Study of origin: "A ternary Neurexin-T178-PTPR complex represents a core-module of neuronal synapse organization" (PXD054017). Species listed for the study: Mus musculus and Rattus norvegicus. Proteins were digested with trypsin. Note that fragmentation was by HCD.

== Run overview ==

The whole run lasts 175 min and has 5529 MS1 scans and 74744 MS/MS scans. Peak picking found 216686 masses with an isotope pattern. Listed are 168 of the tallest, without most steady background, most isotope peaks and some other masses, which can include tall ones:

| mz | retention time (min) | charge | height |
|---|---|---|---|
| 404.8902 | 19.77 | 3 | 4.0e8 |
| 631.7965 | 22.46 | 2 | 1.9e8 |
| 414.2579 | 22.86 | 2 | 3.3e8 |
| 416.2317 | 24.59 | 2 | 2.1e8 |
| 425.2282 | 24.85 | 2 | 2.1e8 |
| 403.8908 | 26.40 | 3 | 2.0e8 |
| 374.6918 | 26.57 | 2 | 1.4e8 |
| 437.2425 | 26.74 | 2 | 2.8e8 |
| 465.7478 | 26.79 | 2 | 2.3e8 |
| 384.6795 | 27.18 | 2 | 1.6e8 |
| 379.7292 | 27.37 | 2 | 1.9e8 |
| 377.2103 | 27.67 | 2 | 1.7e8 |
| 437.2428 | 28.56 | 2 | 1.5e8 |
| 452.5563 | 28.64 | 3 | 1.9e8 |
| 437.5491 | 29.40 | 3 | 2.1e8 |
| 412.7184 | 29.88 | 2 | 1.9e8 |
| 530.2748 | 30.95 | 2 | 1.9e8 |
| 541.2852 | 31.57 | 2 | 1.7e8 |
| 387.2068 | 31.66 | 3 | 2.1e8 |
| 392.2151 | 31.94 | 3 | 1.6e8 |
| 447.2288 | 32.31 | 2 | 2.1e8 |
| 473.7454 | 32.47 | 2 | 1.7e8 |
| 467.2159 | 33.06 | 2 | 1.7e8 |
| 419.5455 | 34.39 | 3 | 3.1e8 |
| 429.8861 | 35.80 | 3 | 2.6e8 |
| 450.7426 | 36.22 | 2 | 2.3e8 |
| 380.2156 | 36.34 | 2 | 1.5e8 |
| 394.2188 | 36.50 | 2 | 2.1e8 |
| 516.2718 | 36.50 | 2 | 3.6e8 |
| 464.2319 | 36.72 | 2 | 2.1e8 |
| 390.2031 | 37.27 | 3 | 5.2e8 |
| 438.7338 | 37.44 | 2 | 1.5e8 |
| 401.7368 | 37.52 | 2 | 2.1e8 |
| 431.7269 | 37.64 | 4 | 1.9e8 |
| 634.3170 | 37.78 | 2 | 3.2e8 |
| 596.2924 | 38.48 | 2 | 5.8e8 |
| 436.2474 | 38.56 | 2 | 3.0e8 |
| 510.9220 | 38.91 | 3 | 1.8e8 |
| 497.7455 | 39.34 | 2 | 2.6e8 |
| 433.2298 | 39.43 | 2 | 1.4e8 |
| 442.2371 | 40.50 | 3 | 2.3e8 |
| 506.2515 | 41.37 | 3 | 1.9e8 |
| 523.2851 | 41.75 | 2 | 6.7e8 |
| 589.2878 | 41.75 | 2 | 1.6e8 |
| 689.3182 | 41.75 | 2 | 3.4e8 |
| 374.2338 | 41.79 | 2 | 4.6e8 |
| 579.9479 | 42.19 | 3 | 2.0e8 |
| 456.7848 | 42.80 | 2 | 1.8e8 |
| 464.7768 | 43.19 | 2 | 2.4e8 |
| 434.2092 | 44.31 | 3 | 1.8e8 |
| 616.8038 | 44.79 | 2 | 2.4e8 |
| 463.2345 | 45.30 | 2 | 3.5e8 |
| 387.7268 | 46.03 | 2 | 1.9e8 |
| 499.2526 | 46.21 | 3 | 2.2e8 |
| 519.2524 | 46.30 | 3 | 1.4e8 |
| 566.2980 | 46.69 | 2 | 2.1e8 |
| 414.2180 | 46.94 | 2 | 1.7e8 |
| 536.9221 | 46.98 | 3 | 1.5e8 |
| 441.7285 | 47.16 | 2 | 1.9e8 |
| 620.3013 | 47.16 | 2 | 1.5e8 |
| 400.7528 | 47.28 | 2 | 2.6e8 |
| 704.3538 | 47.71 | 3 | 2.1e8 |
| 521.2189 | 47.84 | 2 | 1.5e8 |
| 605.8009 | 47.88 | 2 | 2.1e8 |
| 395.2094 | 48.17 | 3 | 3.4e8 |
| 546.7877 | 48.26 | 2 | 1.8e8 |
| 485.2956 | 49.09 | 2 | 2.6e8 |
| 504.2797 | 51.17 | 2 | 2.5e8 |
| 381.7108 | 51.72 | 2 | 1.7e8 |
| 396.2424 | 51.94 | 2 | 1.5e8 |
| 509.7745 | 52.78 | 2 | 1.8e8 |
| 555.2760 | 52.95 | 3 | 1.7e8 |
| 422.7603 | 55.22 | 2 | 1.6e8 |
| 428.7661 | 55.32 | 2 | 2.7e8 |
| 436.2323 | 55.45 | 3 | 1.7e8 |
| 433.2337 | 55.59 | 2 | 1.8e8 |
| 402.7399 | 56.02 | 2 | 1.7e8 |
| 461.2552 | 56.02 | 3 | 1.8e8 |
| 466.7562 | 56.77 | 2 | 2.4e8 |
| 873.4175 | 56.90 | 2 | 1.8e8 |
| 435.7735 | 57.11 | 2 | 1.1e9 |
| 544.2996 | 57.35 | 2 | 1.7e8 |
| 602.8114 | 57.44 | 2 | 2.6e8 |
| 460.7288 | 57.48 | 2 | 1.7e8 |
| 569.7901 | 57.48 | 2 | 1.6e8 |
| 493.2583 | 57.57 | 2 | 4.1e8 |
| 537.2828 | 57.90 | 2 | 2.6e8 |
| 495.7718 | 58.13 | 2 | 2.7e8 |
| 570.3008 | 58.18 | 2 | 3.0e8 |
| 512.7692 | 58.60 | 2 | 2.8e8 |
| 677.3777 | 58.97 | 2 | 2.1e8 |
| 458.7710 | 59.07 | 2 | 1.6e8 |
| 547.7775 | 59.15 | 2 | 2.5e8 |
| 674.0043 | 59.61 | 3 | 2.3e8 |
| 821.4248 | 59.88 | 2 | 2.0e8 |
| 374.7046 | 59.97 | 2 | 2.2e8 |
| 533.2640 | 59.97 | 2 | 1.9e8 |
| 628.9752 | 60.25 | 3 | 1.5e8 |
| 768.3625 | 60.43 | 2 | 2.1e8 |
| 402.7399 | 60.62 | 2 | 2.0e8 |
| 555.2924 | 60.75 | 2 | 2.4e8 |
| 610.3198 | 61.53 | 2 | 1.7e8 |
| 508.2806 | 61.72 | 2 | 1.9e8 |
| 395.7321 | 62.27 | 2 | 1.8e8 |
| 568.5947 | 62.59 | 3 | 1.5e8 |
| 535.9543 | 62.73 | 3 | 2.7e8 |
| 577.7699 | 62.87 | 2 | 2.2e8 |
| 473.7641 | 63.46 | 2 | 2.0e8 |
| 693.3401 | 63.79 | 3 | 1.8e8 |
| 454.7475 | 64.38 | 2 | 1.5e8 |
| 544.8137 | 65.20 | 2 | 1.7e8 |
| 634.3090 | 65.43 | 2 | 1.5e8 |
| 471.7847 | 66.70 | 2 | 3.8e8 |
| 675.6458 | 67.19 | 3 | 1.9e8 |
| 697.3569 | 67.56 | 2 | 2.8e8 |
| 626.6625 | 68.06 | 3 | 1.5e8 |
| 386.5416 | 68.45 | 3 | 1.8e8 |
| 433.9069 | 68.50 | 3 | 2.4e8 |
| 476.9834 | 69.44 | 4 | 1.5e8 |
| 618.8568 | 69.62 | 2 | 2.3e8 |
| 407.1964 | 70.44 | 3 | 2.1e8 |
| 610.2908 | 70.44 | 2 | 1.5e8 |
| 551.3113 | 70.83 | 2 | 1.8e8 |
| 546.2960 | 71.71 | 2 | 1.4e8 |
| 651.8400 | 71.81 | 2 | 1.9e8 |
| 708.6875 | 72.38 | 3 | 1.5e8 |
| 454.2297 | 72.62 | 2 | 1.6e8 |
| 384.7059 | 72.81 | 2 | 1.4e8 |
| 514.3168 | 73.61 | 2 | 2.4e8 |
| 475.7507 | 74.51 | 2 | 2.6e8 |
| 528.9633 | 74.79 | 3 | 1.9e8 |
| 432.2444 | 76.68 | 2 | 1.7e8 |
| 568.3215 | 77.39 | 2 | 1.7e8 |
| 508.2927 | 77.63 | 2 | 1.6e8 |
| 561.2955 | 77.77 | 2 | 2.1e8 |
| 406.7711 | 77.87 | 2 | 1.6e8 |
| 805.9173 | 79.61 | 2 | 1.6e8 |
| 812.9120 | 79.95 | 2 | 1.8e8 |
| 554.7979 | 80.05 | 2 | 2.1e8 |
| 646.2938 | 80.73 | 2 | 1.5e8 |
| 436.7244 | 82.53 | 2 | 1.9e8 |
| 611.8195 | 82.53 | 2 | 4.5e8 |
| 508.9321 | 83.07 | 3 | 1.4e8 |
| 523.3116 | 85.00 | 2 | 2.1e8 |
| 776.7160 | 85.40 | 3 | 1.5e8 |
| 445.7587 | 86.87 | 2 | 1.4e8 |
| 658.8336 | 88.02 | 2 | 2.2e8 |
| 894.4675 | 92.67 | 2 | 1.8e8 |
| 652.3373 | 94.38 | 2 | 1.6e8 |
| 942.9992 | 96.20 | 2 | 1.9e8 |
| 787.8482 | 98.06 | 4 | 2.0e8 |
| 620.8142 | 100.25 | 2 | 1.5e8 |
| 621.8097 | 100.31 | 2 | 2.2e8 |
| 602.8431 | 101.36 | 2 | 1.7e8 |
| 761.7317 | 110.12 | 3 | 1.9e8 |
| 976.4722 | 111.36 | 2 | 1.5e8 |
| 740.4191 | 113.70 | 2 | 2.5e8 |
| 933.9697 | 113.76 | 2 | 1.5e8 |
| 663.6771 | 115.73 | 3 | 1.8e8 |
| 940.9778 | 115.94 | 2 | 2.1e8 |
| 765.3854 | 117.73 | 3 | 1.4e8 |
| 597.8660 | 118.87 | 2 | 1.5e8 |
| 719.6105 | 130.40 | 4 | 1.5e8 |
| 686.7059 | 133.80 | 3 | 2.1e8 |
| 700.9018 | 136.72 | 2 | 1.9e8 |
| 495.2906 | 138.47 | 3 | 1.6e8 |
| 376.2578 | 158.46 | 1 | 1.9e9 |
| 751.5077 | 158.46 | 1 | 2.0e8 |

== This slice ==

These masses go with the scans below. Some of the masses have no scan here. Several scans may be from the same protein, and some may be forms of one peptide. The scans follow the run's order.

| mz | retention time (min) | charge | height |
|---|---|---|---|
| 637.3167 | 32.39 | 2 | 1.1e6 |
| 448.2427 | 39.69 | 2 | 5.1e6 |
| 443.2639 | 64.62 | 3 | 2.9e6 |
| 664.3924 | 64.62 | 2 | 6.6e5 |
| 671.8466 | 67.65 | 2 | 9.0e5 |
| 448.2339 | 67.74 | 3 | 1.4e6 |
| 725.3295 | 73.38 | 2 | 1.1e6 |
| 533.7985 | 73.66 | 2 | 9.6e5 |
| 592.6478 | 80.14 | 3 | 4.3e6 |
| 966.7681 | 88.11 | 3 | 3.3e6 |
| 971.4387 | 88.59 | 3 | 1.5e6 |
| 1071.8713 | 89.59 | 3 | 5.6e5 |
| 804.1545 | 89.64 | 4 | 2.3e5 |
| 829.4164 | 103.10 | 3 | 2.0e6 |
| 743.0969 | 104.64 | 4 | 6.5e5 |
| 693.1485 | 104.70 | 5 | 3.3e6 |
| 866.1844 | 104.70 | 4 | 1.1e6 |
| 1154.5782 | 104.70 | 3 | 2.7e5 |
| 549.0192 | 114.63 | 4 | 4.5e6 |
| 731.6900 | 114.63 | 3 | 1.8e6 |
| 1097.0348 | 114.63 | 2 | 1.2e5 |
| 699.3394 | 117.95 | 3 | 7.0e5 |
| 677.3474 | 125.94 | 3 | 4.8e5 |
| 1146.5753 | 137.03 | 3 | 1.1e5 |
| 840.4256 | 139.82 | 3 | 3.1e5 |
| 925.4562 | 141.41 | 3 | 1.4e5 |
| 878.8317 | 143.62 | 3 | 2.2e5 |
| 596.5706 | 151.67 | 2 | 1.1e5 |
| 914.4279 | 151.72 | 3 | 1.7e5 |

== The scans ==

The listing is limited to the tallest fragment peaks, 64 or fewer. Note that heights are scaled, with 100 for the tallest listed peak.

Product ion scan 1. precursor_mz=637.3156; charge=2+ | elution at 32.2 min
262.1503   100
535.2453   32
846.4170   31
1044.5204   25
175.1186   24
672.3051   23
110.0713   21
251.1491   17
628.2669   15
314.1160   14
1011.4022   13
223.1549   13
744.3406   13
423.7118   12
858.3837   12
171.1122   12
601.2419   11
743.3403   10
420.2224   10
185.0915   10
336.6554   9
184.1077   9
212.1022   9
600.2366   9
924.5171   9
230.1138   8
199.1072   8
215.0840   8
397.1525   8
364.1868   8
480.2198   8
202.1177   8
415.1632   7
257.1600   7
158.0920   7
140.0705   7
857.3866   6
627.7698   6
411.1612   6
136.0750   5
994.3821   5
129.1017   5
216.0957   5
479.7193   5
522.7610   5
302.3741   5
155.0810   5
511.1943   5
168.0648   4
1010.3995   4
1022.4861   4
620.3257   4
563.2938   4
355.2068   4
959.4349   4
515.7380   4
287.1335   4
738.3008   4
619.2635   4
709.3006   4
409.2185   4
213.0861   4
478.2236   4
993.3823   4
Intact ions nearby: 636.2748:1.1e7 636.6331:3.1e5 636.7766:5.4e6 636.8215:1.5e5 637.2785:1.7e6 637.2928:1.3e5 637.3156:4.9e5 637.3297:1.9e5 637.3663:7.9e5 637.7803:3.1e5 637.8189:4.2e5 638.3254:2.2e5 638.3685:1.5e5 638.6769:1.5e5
Top hit: KSQAWAEGGSPR [possible, 60%]; or KNEYLSEFSR isolated at M+1 [unlikely, 10%]
From: Junction-mediating and -regulatory protein (Jmy, Q9QXM1), if the peptide is right
Peak assignments, assuming the first:
158.0920  y1-NH3+
175.1186  y1+
199.1072  b2-NH3+
858.3837  b8+

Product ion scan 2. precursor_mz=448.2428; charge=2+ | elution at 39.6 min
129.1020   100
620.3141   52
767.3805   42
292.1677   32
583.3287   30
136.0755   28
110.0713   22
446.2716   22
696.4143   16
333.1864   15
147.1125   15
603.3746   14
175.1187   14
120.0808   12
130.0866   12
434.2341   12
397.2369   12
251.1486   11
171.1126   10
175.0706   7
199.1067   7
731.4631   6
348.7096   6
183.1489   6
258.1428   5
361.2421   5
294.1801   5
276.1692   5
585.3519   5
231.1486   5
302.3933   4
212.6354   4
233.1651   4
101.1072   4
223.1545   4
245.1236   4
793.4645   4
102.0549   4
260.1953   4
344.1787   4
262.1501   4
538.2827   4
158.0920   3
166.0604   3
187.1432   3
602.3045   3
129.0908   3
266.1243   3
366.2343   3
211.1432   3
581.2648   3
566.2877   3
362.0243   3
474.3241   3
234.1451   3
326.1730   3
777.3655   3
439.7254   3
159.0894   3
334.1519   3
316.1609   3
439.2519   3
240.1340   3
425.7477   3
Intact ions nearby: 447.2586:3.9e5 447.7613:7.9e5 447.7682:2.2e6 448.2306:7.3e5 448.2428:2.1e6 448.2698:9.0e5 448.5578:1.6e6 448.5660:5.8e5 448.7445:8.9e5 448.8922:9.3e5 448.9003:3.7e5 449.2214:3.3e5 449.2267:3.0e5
Top hit: KFWTASR [confident, 99%]
From: Voltage-dependent calcium channel subunit alpha-2/delta-3 (Cacna2d3, Q9Z1L5)
Peak assignments:
101.1072  a1+
120.0808  immonium F
158.0920  y1-NH3+
159.0894  immonium W
175.1187  y1+
245.1236  y2-NH3+
262.1501  y2+
276.1692  b2+
316.1609  y3-NH3+
333.1864  y3+
434.2341  y4+
439.7254  prec-NH3++
602.3045  y5-H2O+
620.3141  y5+
767.3805  y6+

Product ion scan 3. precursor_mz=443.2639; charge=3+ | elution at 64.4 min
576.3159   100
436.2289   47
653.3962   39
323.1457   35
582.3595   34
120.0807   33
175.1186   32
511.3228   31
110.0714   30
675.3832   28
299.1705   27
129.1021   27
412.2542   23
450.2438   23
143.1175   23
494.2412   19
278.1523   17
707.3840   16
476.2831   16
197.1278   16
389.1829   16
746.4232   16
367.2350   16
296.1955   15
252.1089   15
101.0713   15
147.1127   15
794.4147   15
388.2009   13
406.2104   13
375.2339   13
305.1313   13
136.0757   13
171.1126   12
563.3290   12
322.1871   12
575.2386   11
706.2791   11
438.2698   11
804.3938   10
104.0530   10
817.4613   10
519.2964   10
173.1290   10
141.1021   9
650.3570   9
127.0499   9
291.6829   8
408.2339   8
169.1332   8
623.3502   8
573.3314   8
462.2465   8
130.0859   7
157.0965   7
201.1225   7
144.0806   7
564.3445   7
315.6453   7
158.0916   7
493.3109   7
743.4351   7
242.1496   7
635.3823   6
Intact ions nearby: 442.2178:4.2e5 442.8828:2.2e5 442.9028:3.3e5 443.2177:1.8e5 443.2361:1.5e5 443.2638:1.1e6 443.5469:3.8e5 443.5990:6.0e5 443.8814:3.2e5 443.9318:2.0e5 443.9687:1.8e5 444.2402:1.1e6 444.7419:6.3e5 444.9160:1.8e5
Top hit: KSPVVAAVGIQMK [confident, 99%]
From: Voltage-dependent calcium channel subunit alpha-2/delta-3 (Cacna2d3, Q9Z1L5)
Peak assignments:
101.0713  immonium Q
104.0530  immonium M
129.1021  y1-H2O+
130.0859  y1-NH3+
147.1127  y1+
157.0965  b3++
242.1496  internal VAA
278.1523  y2+
291.6829  b6++
296.1955  internal PVV
299.1705  internal GIQ
367.2350  internal PVVA
388.2009  y3-H2O+
389.1829  y3-NH3+
406.2104  y3+
412.2542  b4+
438.2698  internal PVVAA
493.3109  b5-H2O+
511.3228  b5+
519.2964  y4+
564.3445  b6-H2O+
576.3159  y5+
582.3595  b6+
635.3823  b7-H2O+
653.3962  b7+
675.3832  y6+
746.4232  y7+
817.4613  y8+
Further peaks fit a co-eluting peptide: HNALPSGSLQFR, 3+, precursor 442.90. Ions: y1+ 175.1186, b2+ 252.1089, y2+ 322.1871, b3+ 323.1457, b4+ 436.2289, y3+ 450.2438, y4+ 563.3290, y5+ 650.3570, y6+ 707.3840, y7+ 794.4147

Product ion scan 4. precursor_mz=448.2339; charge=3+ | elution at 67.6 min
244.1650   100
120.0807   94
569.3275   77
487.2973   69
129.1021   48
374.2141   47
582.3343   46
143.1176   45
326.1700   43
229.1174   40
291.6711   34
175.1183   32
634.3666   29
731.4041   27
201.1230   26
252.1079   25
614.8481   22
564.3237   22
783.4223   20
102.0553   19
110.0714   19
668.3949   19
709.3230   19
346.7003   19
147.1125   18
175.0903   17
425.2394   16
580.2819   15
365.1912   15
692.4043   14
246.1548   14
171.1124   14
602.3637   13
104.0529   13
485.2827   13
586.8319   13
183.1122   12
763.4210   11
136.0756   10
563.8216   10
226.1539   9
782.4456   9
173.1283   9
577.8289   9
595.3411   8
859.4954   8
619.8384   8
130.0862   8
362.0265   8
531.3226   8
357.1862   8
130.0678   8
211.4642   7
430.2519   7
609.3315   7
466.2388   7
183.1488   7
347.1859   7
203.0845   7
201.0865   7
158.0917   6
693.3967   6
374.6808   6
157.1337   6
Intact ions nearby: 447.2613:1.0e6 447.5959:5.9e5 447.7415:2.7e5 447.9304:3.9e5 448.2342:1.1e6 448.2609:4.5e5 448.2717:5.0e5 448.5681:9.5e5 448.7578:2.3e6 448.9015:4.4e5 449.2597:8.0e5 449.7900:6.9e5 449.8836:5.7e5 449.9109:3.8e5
Top hit: HNLTNEFLQAR [confident, 99%]
From: H(+)/Cl(-) exchange transporter 6 (Clcn6, O35454)
Peak assignments:
102.0553  immonium E
110.0714  immonium H
120.0807  immonium F
158.0917  y1-NH3+
175.1183  y1+
246.1548  y2+
252.1079  b2+
357.1862  y3-NH3+
365.1912  b3+
374.2141  y3+
466.2388  b4+
487.2973  y4+
580.2819  b5+
634.3666  y5+
709.3230  b6+

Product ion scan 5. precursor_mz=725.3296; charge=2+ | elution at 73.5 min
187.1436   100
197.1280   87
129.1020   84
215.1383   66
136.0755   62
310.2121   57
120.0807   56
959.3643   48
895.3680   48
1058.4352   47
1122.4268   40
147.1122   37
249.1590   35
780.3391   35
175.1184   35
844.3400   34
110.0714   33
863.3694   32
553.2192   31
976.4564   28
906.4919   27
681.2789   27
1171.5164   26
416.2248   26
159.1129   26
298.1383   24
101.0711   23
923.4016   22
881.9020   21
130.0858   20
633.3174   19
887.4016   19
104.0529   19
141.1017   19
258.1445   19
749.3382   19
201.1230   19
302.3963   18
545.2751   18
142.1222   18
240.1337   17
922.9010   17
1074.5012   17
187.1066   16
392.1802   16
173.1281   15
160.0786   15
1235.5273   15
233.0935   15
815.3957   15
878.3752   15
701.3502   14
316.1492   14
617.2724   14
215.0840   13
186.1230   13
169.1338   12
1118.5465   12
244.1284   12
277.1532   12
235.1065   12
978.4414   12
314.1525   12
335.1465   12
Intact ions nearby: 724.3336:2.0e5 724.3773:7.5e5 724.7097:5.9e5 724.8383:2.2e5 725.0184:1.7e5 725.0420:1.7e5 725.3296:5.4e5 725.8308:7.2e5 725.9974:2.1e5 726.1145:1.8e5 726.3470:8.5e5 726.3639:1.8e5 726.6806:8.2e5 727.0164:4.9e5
Top hit: ITLYDYQAM(ox)C(cam)R [confident, 99%]
From: Voltage-dependent calcium channel subunit alpha-2/delta-3 (Cacna2d3, Q9Z1L5)
Peak assignments:
101.0711  immonium Q
104.0529  immonium M
136.0755  immonium Y
175.1184  y1+
187.1436  a2+
197.1280  b2-H2O+
215.1383  b2+
310.2121  b3-H2O+
335.1465  y2+
392.1802  internal LYD
553.2192  y4+
617.2724  y5-CH4SO+
681.2789  y5+
780.3391  y6-CH4SO+
844.3400  y6+
895.3680  y7-CH4SO+
959.3643  y7+
1058.4352  y8-CH4SO+
1122.4268  y8+
1171.5164  y9-CH4SO+
1235.5273  y9+

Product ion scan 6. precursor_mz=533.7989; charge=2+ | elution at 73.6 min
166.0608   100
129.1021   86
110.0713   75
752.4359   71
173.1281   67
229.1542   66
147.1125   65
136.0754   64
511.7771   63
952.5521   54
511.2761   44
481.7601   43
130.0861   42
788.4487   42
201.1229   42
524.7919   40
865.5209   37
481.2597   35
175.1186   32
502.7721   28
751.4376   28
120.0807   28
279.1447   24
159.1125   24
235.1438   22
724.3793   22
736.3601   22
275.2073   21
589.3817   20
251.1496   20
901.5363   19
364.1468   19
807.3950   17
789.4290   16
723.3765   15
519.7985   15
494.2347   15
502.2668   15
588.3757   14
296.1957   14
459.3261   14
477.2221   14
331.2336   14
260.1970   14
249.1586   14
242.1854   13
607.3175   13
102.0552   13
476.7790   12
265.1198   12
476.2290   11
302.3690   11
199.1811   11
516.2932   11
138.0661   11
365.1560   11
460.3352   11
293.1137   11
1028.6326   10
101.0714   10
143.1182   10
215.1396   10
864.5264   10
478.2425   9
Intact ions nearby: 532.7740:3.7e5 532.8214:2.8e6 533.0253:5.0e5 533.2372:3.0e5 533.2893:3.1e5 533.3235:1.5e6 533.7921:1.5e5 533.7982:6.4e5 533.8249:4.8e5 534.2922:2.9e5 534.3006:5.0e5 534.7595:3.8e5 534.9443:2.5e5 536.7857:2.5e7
Top hit: (fo)-HLSQLEAIK [likely, 80%]
From: Voltage-dependent calcium channel subunit alpha-2/delta-3 (Cacna2d3, Q9Z1L5), if the peptide is right
Peak assignments:
101.0714  immonium Q
102.0552  immonium E
110.0713  immonium H
129.1021  y1-H2O+
130.0861  y1-NH3+
138.0661  a1+
147.1125  y1+
166.0608  b1+
242.1854  y2-H2O+
251.1496  a2+
260.1970  y2+
279.1447  b2+
331.2336  y3+
476.2290  b4-H2O+
494.2347  b4+
524.7919  prec-H2O++
607.3175  b5+
736.3601  b6+
788.4487  y7+
807.3950  b7+
901.5363  y8+

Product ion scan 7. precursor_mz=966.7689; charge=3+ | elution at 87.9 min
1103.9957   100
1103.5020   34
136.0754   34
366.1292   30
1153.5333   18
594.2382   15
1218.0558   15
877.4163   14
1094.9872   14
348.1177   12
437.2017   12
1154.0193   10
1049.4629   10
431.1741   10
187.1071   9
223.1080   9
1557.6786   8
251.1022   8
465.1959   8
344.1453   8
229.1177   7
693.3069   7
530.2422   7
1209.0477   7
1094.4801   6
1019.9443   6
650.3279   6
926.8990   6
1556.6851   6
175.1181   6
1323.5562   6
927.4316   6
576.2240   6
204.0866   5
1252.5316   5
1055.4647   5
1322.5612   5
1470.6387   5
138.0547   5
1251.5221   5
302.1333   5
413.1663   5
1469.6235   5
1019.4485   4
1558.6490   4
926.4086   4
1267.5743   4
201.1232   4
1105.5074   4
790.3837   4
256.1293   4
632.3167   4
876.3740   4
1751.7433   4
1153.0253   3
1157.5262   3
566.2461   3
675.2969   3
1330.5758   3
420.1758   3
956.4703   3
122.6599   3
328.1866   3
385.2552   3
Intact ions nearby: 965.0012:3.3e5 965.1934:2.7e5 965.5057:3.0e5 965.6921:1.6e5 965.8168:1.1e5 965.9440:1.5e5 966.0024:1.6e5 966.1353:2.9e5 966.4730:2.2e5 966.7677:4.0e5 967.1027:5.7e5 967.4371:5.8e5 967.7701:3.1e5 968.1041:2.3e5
Top hit: YSDVEVPASVTGHSFASDGDSGTC(cam)SPLR [confident, 99%]
From: Alpha-adducin (Add1, Q9QYC0)
Peak assignments:
136.0754  immonium Y
175.1181  y1+
187.1071  internal SV
201.1232  internal VT
223.1080  a2+
229.1177  internal VE
251.1022  b2+
256.1293  internal PAS
302.1333  internal SDV
328.1866  internal VEV
344.1453  internal DVE
348.1177  b3-H2O+
366.1292  b3+
385.2552  y3+
431.1741  internal SDVE
437.2017  a4+
465.1959  b4+
566.2461  a5+
576.2240  b5-H2O+
594.2382  b5+
632.3167  y5+
675.2969  b6-H2O+
693.3069  b6+
877.4163  y8+
1019.4485  y20++
1019.9443  y20++ isotope
1049.4629  y10+
1094.4801  y22-H2O++
1094.9872  y22-NH3++
1103.5020  y22++
1153.0253  y23++
1251.5221  y12+
1252.5316  y12+ isotope
1322.5612  y13+
1323.5562  y13+ isotope
1469.6235  y14+
1470.6387  y14+ isotope

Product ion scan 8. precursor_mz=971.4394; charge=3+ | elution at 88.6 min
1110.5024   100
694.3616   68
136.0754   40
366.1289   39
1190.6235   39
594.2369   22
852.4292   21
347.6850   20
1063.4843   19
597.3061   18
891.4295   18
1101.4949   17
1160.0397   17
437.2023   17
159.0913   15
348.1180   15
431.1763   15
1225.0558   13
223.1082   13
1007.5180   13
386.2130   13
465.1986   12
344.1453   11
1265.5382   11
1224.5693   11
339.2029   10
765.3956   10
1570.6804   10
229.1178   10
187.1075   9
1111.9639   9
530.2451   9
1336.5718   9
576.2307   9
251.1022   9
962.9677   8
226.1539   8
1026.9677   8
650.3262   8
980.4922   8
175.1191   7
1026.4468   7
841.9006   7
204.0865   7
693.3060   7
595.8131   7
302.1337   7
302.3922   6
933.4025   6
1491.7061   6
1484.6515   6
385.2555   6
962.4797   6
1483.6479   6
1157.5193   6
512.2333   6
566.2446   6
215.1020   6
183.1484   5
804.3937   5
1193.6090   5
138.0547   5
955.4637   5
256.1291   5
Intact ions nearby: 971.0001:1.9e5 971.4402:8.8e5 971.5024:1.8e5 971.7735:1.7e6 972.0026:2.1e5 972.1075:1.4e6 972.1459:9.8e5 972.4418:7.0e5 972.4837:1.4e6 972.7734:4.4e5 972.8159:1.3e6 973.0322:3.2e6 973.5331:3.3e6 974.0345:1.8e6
Relative to scan 7, this peptide measures about 14.01 Da heavier. Shared peaks include scan 7's b2+, b3+, b4+, b5+, b6+, y1+ and y3+. Moved by the same mass: scan 7's y8+ to 891.4295, y10+ to 1063.4843, y12+ to 1265.5382, y13+ to 1336.5718, y14+ to 1483.6479.
Top hit: YSDVEVPASVTGHSFASDGDSGTC(pam)SPLR [likely, 70%]
From: Alpha-adducin (Add1, Q9QYC0), if the peptide is right
Peak assignments:
136.0754  immonium Y
175.1191  y1+
187.1075  internal SV
215.1020  internal DV
223.1082  a2+
229.1178  internal VE
251.1022  b2+
256.1291  internal PAS
302.1337  internal SDV
344.1453  internal DVE
348.1180  b3-H2O+
366.1289  b3+
385.2555  y3+
431.1763  internal SDVE
437.2023  a4+
465.1986  b4+
566.2446  a5+
576.2307  b5-H2O+
594.2369  b5+
693.3060  b6+
804.3937  y7+
891.4295  y8+
933.4025  y18++
1026.4468  y20++
1063.4843  y10+
1101.4949  y22-H2O++
1110.5024  y22++
1160.0397  y23++
1224.5693  y24++
1225.0558  y24++ isotope
1265.5382  y12+
1336.5718  y13+
1483.6479  y14+
1484.6515  y14+ isotope
1570.6804  y15+

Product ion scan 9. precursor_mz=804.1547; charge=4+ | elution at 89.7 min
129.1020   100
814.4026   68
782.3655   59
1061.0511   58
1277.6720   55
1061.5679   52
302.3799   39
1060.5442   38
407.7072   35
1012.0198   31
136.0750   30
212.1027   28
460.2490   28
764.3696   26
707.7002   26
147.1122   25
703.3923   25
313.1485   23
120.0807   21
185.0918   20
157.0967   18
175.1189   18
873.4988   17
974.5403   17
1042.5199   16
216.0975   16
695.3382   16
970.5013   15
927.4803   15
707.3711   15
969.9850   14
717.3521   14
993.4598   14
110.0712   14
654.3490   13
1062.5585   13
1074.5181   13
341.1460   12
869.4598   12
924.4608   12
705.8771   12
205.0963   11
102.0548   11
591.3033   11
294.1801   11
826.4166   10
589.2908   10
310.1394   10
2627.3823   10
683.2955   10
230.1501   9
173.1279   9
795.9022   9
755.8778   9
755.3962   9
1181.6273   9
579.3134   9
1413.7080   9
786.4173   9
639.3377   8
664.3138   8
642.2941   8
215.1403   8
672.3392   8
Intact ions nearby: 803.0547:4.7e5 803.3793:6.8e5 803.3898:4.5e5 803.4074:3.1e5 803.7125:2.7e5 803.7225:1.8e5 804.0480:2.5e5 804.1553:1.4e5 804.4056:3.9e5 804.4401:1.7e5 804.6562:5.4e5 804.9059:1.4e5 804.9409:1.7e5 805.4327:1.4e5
Top hit: SPPDQSAVPNTPPSTPVKLEEDLPQEPTSR [confident, 99%]
From: Alpha-adducin (Add1, Q9QYC0)
Peak assignments:
102.0548  immonium E
157.0967  a2+
175.1189  y1+
185.0918  b2+
310.1394  internal PPD
313.1485  internal PNT
341.1460  internal PDQ
407.7072  y7++
460.2490  y4+
579.3134  internal PPSTPV
589.2908  y5+
642.2941  y11-NH3++
683.2955  b7+
717.3521  y6+
764.3696  b8-H2O+
782.3655  b8+
814.4026  y7+
869.4598  y15++
927.4803  y8+
993.4598  b10+
1012.0198  y18++
1042.5199  y9+
1060.5442  y19++
1061.0511  y19++ isotope
1061.5679  y19++ 2nd isotope
1413.7080  y12+

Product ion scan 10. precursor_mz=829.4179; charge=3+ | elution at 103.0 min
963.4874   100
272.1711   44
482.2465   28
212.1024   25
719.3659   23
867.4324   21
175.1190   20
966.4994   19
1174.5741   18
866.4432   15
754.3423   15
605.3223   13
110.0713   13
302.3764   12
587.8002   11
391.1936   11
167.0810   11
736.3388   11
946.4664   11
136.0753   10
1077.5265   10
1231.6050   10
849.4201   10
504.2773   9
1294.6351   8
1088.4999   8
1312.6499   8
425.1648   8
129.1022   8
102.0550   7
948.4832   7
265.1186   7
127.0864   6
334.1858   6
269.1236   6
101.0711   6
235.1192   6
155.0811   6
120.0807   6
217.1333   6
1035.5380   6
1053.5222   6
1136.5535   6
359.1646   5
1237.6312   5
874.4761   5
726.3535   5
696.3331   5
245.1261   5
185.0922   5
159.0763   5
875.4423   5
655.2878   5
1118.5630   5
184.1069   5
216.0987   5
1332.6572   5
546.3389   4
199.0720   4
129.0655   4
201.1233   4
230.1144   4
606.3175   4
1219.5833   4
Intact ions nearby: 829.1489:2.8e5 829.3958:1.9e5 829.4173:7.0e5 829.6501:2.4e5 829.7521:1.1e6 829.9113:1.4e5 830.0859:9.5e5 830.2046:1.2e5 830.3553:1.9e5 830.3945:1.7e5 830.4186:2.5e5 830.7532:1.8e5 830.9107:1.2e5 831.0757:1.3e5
Top hit: EYQPHVIVSTTGPNPFNTLTDR [confident, 99%]
From: Alpha-adducin (Add1, Q9QYC0)
Peak assignments:
101.0711  immonium Q
102.0550  a1+
110.0713  immonium H
120.0807  immonium F
127.0864  internal GP-CO
136.0753  immonium Y
155.0811  internal GP
159.0763  internal TG
175.1190  y1+
184.1069  internal PN-CO
212.1024  internal PN
216.0987  internal NT
217.1333  internal PF-CO
235.1192  internal PH
245.1261  internal PF
265.1186  a2+
269.1236  internal GPN
334.1858  internal PHV
359.1646  internal NPF
391.1936  y3+
482.2465  y8++
504.2773  y4+
546.3389  internal PHVIV
587.8002  y10++
605.3223  y5+
606.3175  y5+ isotope
655.2878  b5+
719.3659  y6+
726.3535  a6+
736.3388  b6-H2O+
754.3423  b6+
849.4201  b7-H2O+
866.4432  y7+
867.4324  b7+
875.4423  b16-H2O++
946.4664  y8-NH3+
948.4832  b8-H2O+
963.4874  y8+
966.4994  b8+
1035.5380  b9-H2O+
1053.5222  b9+
1077.5265  y9+
1136.5535  b10-H2O+
1174.5741  y10+
1231.6050  y11+
1237.6312  b11-H2O+
1294.6351  b12-H2O+
1312.6499  b12+
1332.6572  y12+

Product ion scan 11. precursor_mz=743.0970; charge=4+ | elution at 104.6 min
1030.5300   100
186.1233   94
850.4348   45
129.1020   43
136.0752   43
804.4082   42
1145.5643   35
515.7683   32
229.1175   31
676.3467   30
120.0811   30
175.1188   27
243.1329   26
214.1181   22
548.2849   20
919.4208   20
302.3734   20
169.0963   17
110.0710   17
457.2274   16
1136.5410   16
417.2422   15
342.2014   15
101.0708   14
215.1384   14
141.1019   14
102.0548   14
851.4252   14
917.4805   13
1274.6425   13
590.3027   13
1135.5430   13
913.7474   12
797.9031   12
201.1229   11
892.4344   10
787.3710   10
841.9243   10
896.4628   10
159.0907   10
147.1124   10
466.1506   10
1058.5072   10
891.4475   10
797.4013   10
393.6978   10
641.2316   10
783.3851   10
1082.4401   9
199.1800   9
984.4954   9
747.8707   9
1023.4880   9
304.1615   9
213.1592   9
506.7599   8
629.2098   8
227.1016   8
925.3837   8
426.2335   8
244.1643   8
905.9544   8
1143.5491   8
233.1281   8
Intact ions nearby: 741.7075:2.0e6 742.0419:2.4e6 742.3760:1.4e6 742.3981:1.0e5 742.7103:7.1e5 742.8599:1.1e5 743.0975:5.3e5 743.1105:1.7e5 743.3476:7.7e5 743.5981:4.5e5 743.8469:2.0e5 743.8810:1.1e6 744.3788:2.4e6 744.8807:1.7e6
Top hit: NVC(cam)DEHVASEEPAEKEDLLQQMLER [confident, 99%]
From: H(+)/Cl(-) exchange transporter 6 (Clcn6, O35454)
Peak assignments:
101.0708  immonium Q
102.0548  immonium E
110.0710  immonium H
175.1188  y1+
186.1233  a2+
214.1181  b2+
304.1615  y2+
342.2014  internal DLL
393.6978  y6-H2O++
417.2422  y3+
426.2335  internal PAEK
548.2849  y4+
676.3467  y5+
787.3710  y6-NH3+
804.4082  y6+
841.9243  y14-NH3++
850.4348  y14++
905.9544  y15-H2O++
917.4805  y7+
919.4208  y23+++
925.3837  b8+
1058.5072  y18++
1274.6425  y10+

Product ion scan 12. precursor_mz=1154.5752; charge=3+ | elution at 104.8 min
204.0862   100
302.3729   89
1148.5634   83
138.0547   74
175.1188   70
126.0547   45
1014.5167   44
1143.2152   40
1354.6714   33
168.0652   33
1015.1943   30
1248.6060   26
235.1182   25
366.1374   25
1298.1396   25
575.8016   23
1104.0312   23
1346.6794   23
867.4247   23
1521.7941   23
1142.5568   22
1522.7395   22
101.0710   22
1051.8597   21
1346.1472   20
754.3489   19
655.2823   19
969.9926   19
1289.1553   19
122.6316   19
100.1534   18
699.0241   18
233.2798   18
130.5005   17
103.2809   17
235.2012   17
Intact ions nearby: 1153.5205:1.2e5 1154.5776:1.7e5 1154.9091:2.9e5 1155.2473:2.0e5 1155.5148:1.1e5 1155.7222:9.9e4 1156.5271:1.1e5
Against scan 10, the neutral mass is about 975.47 Da heavier. The peaks in common include that scan's b5+, b6+, b7+ and y1+. Shifted by that mass, divided by the ion's charge: scan 10's y8++ to 969.9926 (y15++ here).
Top hit: EYQPHVIVSTTGPNPFNTLTDRELEEYRR [probable, 90%]
From: Alpha-adducin (Add1, Q9QYC0)
Peak assignments:
101.0710  immonium Q
175.1188  y1+
575.8016  y8++
655.2823  b5+
754.3489  b6+
867.4247  b7+
969.9926  y15++
1014.5167  y26+++
1104.0312  y18++
1148.5634  prec-H2O+++
1248.6060  y21++
1298.1396  y22++
1346.6794  b24-H2O++
1354.6714  y23++

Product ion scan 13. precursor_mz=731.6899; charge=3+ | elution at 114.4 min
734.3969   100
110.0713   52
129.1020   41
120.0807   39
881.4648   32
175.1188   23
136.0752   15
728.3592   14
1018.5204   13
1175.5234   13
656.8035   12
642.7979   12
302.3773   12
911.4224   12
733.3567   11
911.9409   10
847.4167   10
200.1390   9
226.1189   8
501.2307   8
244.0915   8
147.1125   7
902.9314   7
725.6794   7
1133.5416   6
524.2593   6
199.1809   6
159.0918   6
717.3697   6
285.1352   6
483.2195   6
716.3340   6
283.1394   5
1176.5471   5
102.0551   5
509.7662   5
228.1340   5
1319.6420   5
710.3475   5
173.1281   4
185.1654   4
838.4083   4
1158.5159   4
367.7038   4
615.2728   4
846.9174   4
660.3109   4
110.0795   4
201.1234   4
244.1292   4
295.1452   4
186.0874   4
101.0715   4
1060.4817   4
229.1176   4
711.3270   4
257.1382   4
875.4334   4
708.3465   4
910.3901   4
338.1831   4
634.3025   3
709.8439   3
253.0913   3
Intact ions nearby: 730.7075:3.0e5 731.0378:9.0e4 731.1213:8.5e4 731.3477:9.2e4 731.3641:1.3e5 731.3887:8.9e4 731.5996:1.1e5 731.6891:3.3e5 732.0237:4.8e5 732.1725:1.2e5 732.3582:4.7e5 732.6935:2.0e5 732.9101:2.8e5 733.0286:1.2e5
Top hit: AGDKENIFNADHFPLWYR [confident, 99%]
From: Voltage-dependent calcium channel subunit alpha-2/delta-3 (Cacna2d3, Q9Z1L5)
Peak assignments:
101.0715  a2+
102.0551  immonium E
110.0713  immonium H
120.0807  immonium F
136.0752  immonium Y
159.0918  immonium W
175.1188  y1+
186.0874  internal NA
200.1390  internal NI-CO
228.1340  internal NI
244.0915  b3+
244.1292  internal DK
253.0913  internal DH
257.1382  internal HF-CO
285.1352  internal HF
338.1831  y2+
367.7038  y5++
483.2195  b5-H2O+
501.2307  b5+
509.7662  y7++
524.2593  y3+
615.2728  b6+
656.8035  b12++
710.3475  b7-H2O+
711.3270  b7-NH3+
717.3697  y5-NH3+
725.6794  prec-H2O+++
728.3592  b7+
733.3567  y11++
734.3969  y5+
838.4083  y13-NH3++
846.9174  y13++
875.4334  b8+
881.4648  y6+
902.9314  y14-NH3++
911.4224  y14++
1018.5204  y7+
1133.5416  y8+
1158.5159  b11-NH3+
1175.5234  b11+

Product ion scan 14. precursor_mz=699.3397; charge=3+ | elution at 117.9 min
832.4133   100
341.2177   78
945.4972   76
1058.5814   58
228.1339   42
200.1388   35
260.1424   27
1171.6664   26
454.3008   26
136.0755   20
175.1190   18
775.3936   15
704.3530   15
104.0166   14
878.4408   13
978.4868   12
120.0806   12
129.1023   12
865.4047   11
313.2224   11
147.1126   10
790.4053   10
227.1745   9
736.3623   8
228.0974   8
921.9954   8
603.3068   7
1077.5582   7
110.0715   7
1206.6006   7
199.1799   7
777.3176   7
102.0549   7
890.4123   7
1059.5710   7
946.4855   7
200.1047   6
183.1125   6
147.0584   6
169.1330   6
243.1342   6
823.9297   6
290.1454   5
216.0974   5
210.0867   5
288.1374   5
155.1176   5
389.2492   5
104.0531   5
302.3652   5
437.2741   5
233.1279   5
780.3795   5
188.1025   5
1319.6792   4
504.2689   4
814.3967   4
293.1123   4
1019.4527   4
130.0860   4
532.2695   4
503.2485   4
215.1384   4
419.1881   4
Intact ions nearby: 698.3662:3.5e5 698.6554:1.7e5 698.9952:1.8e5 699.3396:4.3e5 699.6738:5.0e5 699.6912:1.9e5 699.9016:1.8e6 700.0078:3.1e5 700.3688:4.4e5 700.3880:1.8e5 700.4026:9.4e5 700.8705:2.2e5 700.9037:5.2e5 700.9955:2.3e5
Top hit: C(pam)INDPYLEVLETMDNKK [likely, 70%]
From: H(+)/Cl(-) exchange transporter 6 (Clcn6, O35454), if the peptide is right
Peak assignments:
102.0549  immonium E
104.0531  immonium M
129.1023  y1-H2O+
130.0860  y1-NH3+
136.0755  immonium Y
147.0584  a1+
147.1126  y1+
260.1424  a2+
288.1374  b2+
389.2492  y3+
504.2689  y4+
736.3623  y6+
777.3176  b6+
790.4053  y13++
865.4047  y7+
890.4123  b7+
978.4868  y8+
1019.4527  b8+
1077.5582  y9+
1206.6006  y10+
1319.6792  y11+

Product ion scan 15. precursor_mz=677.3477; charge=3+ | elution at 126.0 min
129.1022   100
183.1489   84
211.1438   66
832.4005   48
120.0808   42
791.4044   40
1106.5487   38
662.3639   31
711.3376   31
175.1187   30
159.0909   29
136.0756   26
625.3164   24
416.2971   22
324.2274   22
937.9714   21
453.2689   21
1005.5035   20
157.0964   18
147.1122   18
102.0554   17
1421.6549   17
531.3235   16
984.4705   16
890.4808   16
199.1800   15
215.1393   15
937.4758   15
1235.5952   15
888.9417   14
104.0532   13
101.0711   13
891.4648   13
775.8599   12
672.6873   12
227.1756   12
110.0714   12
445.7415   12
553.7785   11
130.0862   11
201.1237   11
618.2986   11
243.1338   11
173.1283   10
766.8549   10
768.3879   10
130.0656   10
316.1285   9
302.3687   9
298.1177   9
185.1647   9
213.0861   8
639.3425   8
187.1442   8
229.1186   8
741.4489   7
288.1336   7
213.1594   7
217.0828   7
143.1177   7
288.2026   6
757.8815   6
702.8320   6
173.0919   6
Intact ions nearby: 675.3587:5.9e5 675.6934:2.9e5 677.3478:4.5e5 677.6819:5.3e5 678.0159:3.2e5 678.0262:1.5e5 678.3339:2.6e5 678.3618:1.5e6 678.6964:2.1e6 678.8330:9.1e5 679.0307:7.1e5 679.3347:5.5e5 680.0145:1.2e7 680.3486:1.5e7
Top hit: GVPLLEWETDVEMDKLR [confident, 99%]
From: H(+)/Cl(-) exchange transporter 6 (Clcn6, O35454)
Peak assignments:
102.0554  immonium E
104.0532  immonium M
129.1022  a2+
157.0964  b2+
159.0909  immonium W
175.1187  y1+
183.1489  internal PL-CO
199.1800  internal LL-CO
201.1237  internal VE-CO
211.1438  internal PL
215.1393  internal LE-CO
217.0828  internal TD
227.1756  internal LL
229.1186  internal VE
243.1338  internal LE
288.1336  internal EW-CO
288.2026  y2+
298.1177  internal EW-H2O
316.1285  internal EW
324.2274  internal PLL
416.2971  y3+
445.7415  y7++
453.2689  internal PLLE
531.3235  y4+
553.7785  y9++
618.2986  y10++
625.3164  y15+++
639.3425  internal PLLEW
662.3639  y5+
702.8320  y11-NH3++
711.3376  y11++
766.8549  y12-H2O++
768.3879  internal PLLEWE
775.8599  y12++
791.4044  y6+
832.4005  y13++
888.9417  y14++
890.4808  y7+
937.4758  y15++
937.9714  y15++ isotope
1005.5035  y8+
1106.5487  y9+
1235.5952  y10+

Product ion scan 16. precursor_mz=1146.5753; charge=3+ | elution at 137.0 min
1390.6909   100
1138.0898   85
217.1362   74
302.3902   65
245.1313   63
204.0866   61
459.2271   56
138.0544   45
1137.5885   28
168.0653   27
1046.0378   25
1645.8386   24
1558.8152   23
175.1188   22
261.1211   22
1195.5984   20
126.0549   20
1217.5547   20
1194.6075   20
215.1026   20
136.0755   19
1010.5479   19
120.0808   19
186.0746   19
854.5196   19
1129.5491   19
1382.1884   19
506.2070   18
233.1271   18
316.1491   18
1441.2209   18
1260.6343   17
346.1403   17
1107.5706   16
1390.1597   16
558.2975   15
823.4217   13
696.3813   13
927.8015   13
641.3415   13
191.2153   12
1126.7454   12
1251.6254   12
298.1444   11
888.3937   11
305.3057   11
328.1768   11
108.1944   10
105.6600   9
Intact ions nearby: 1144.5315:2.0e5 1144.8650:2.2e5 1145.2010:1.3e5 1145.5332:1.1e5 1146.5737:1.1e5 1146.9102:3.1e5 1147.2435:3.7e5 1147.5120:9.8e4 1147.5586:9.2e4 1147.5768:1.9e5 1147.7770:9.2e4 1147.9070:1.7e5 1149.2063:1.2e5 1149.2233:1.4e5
Top hit: MIVDVTPYMNPSPFTVSPNTHVSQVFNLFR [probable, 90%]
From: H(+)/Cl(-) exchange transporter 6 (Clcn6, O35454)
Peak assignments:
120.0808  immonium F
136.0755  immonium Y
175.1188  y1+
217.1362  a2+
245.1313  b2+
298.1444  internal DVT-H2O
316.1491  internal DVT
459.2271  b4+
506.2070  internal PYMN
558.2975  b5+
641.3415  b6-H2O+
696.3813  y5+
823.4217  y14++
1010.5479  y8+
1137.5885  y20++
1194.6075  y21++
1251.6254  y22-NH3++
1558.8152  y13+
1645.8386  y14+

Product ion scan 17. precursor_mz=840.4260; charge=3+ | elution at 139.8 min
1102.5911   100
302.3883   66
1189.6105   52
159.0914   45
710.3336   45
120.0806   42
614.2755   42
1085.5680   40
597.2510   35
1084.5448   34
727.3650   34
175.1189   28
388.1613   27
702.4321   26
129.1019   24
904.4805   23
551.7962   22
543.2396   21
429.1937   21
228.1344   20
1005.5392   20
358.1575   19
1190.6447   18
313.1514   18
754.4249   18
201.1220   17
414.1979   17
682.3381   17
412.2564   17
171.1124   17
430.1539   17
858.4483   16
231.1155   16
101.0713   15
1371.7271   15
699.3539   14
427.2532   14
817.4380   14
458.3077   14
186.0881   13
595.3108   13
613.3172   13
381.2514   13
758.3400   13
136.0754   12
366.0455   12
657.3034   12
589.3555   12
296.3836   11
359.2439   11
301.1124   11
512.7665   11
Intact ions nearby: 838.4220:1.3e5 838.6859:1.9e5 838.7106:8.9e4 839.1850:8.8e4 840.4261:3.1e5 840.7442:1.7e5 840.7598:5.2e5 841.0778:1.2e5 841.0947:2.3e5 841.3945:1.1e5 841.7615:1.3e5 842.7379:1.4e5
Top hit: NSWLQEC(cam)VLSLSPTSDLMVIAR [confident, 99%]
From: Rab3 GTPase-activating protein non-catalytic subunit (Rab3gap2, Q8BMG7)
Peak assignments:
101.0713  immonium Q
159.0914  immonium W
175.1189  y1+
201.1220  internal LS
231.1155  internal MV
359.2439  y3+
388.1613  b3+
458.3077  y4+
551.7962  y10++
589.3555  y5+
595.3108  y11++
702.4321  y6+
758.3400  b6+
817.4380  y7+
904.4805  y8+
1005.5392  y9+
1084.5448  y10-H2O+
1085.5680  y10-NH3+
1102.5911  y10+
1189.6105  y11+
1371.7271  y13-H2O+

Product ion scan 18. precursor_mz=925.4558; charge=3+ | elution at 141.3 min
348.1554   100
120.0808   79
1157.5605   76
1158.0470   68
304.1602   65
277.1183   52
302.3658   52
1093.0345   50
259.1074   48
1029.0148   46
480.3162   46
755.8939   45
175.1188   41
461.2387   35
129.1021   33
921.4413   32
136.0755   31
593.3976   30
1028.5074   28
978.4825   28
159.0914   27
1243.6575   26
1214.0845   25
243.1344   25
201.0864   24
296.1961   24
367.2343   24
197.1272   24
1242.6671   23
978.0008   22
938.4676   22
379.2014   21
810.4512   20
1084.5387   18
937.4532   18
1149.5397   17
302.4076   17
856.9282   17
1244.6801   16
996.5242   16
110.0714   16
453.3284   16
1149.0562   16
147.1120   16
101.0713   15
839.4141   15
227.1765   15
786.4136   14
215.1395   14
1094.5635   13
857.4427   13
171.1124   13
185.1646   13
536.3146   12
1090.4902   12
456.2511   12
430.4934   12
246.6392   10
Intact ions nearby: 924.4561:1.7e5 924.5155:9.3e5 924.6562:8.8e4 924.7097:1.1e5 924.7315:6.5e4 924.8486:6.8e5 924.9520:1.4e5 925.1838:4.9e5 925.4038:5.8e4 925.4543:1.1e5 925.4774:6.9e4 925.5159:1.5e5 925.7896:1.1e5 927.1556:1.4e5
Top hit: (ac)-SFALEETLESDWVAVRPHVFDER [confident, 99%]
From: Junction-mediating and -regulatory protein (Jmy, Q9QXM1)
Peak assignments:
110.0714  immonium H
120.0808  immonium F
159.0914  immonium W
171.1124  internal VA
175.1188  y1+
197.1272  internal TL-H2O
215.1395  internal TL
243.1344  internal LE
259.1074  b2-H2O+
277.1183  b2+
304.1602  y2+
348.1554  b3+
461.2387  b4+
755.8939  y12++
856.9282  y14++
857.4427  y14++ isotope
921.4413  y15++
938.4676  b16++
978.0008  y16++
978.4825  b17-NH3++
1028.5074  y17++
1029.0148  y17++ isotope
1084.5387  y18-NH3++
1093.0345  y18++
1149.0562  y19-NH3++
1149.5397  b10+
1157.5605  y19++
1158.0470  y19++ isotope
1214.0845  y20++
Further peaks fit a co-eluting peptide: APVVLIPQSPVSQNVFVADFGLITMK, 3+, precursor 924.18. Ions: y1+ 147.1120, b4+ 367.2343, y3+ 379.2014, b5+ 480.3162, b6+ 593.3976

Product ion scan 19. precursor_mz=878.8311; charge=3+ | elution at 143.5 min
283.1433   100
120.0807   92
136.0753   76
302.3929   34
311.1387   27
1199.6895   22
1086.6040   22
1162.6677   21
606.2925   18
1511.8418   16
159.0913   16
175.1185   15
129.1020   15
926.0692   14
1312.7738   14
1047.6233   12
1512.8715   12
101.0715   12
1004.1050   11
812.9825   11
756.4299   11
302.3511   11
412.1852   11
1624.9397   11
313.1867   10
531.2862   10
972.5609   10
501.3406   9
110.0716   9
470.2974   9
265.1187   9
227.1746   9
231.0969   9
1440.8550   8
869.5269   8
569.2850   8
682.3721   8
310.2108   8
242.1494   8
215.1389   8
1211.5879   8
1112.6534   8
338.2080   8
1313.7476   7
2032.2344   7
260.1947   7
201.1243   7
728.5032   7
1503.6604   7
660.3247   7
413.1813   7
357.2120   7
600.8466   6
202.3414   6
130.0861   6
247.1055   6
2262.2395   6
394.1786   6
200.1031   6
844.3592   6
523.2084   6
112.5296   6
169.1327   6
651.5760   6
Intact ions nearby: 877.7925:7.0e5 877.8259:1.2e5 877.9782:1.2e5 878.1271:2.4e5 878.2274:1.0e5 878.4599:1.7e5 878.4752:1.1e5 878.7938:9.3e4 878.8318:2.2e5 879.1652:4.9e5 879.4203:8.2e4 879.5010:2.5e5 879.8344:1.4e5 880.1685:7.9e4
Top hit: FYTESGVLLLAQLLNEDKVLQLK [confident, 99%]
From: a variant or close relative of Rab3 GTPase-activating protein non-catalytic subunit (Rab3gap2, Q8BMG7)
Peak assignments:
101.0715  immonium Q
120.0807  immonium F
129.1020  y1-H2O+
130.0861  y1-NH3+
136.0753  immonium Y
200.1031  internal AQ
227.1746  internal LL
231.0969  internal TE
242.1494  internal QL
247.1055  internal YT-H2O
260.1947  y2+
265.1187  internal YT
283.1433  a2+
311.1387  b2+
313.1867  internal LAQ
357.2120  internal SGVL
394.1786  b3-H2O+
412.1852  b3+
501.3406  y4+
523.2084  b4-H2O+
728.5032  y6+
756.4299  y13++
812.9825  y14++
869.5269  y15++
926.0692  y16++
972.5609  y8+
1004.1050  y18++
1047.6233  y19++
1086.6040  y9+
1162.6677  y21++
1199.6895  y10+
1312.7738  y11+
1440.8550  y12+
1511.8418  y13+
1624.9397  y14+

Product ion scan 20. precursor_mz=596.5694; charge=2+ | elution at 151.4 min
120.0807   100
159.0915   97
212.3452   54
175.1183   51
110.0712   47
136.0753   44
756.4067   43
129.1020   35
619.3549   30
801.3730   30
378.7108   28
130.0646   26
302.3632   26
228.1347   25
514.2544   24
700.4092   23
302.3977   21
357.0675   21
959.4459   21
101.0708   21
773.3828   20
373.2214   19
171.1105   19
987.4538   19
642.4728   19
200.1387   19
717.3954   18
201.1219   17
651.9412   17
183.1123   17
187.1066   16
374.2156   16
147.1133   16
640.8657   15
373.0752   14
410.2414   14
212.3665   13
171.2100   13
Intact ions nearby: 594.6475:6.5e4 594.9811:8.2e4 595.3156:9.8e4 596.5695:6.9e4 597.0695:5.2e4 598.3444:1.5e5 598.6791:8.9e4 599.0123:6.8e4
Top hit: unidentified

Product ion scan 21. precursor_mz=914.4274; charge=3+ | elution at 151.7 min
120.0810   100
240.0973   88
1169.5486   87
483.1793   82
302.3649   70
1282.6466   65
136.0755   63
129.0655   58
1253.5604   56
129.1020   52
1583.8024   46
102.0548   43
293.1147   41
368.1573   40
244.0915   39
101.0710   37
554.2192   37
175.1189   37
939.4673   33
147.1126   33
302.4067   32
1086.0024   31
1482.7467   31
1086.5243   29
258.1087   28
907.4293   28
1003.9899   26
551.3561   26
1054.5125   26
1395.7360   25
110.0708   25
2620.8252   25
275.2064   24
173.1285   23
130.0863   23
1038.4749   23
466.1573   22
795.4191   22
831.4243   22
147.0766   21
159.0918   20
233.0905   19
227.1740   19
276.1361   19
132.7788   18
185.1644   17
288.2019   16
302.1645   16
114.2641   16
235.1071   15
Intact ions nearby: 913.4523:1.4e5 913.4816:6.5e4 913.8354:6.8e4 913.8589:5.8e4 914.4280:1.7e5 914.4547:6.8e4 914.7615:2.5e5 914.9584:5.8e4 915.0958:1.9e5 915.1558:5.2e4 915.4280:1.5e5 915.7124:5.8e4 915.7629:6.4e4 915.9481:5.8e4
Top hit: EQQDAYEFFTSLIDQMDEYLKK [confident, 99%]
From: Ubiquitin carboxyl-terminal hydrolase 24 (Usp24, B1AY13)
Peak assignments:
101.0710  immonium Q
102.0548  a1+
120.0810  immonium F
129.1020  y1-H2O+
130.0863  y1-NH3+
136.0755  immonium Y
147.1126  y1+
227.1740  internal LI
235.1071  internal AY
240.0973  b2-H2O+
244.0915  internal QD
258.1087  b2+
275.2064  y2+
293.1147  internal YE
368.1573  b3-H2O+
483.1793  b4-H2O+
551.3561  y4+
554.2192  b5-H2O+
795.4191  y6+
939.4673  y15++
1003.9899  y16++
1054.5125  y8+
1169.5486  y9+
1282.6466  y10+
1395.7360  y11+
1482.7467  y12+
1583.8024  y13+

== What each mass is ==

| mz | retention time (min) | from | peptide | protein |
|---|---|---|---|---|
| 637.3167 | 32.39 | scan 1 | KSQAWAEGGSPR (uncertain) | Jmy, if the peptide is right |
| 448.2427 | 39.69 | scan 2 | KFWTASR | Cacna2d3 |
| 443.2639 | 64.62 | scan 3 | KSPVVAAVGIQMK | Cacna2d3 |
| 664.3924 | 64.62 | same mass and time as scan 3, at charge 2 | KSPVVAAVGIQMK | Cacna2d3 |
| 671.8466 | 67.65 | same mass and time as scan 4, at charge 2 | HNLTNEFLQAR | Clcn6 |
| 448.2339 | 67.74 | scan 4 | HNLTNEFLQAR | Clcn6 |
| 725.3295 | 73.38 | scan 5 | ITLYDYQAM(ox)C(cam)R | Cacna2d3 |
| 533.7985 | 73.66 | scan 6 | (fo)-HLSQLEAIK (uncertain) | Cacna2d3, if the peptide is right |
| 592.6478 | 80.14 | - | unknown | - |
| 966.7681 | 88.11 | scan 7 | YSDVEVPASVTGHSFASDGDSGTC(cam)SPLR | Add1 |
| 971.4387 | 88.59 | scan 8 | YSDVEVPASVTGHSFASDGDSGTC(pam)SPLR (uncertain) | Add1, if the peptide is right |
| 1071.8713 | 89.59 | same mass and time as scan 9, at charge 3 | SPPDQSAVPNTPPSTPVKLEEDLPQEPTSR | Add1 |
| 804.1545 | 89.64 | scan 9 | SPPDQSAVPNTPPSTPVKLEEDLPQEPTSR | Add1 |
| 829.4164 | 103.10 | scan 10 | EYQPHVIVSTTGPNPFNTLTDR | Add1 |
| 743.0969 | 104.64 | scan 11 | NVC(cam)DEHVASEEPAEKEDLLQQMLER | Clcn6 |
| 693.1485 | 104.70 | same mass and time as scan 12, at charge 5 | EYQPHVIVSTTGPNPFNTLTDRELEEYRR | Add1 |
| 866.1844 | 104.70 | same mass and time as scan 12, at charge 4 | EYQPHVIVSTTGPNPFNTLTDRELEEYRR | Add1 |
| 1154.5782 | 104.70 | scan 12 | EYQPHVIVSTTGPNPFNTLTDRELEEYRR | Add1 |
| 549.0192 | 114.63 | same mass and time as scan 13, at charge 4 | AGDKENIFNADHFPLWYR | Cacna2d3 |
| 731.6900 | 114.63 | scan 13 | AGDKENIFNADHFPLWYR | Cacna2d3 |
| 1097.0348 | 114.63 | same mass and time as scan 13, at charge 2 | AGDKENIFNADHFPLWYR | Cacna2d3 |
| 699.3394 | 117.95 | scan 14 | C(pam)INDPYLEVLETMDNKK (uncertain) | Clcn6, if the peptide is right |
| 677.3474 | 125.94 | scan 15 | GVPLLEWETDVEMDKLR | Clcn6 |
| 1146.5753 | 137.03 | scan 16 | MIVDVTPYMNPSPFTVSPNTHVSQVFNLFR | Clcn6 |
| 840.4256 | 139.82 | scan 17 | NSWLQEC(cam)VLSLSPTSDLMVIAR | Rab3gap2 |
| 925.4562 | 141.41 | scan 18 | (ac)-SFALEETLESDWVAVRPHVFDER | Jmy |
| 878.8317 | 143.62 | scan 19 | FYTESGVLLLAQLLNEDKVLQLK | a variant or close relative of Rab3gap2 |
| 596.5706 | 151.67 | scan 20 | unknown | - |
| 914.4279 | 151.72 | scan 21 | EQQDAYEFFTSLIDQMDEYLKK | Usp24 |

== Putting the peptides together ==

- Scans 2, 3, 5 and 13: 4 peptides of Voltage-dependent calcium channel subunit alpha-2/delta-3 (Cacna2d3, Q9Z1L5). These scans cover residues 754-771, 811-823, 830-836 and 898-908 of its 1091 residues. Scan 6 may belong here too.
- Scans 4, 11, 15 and 16: 4 peptides of H(+)/Cl(-) exchange transporter 6 (Clcn6, O35454). These scans cover residues 585-601, 689-713, 800-829 and 852-862 of its 870 residues. Scan 14 may belong here too.
- Scans 7, 9, 10 and 12: 4 peptides of Alpha-adducin (Add1, Q9QYC0). These scans cover residues 407-434, 549-577 and 600-629 of its 735 residues. Scan 8 may belong here too.
- Scans 17 and 19: 2 peptides of Rab3 GTPase-activating protein non-catalytic subunit (Rab3gap2, Q8BMG7) or of its close relatives.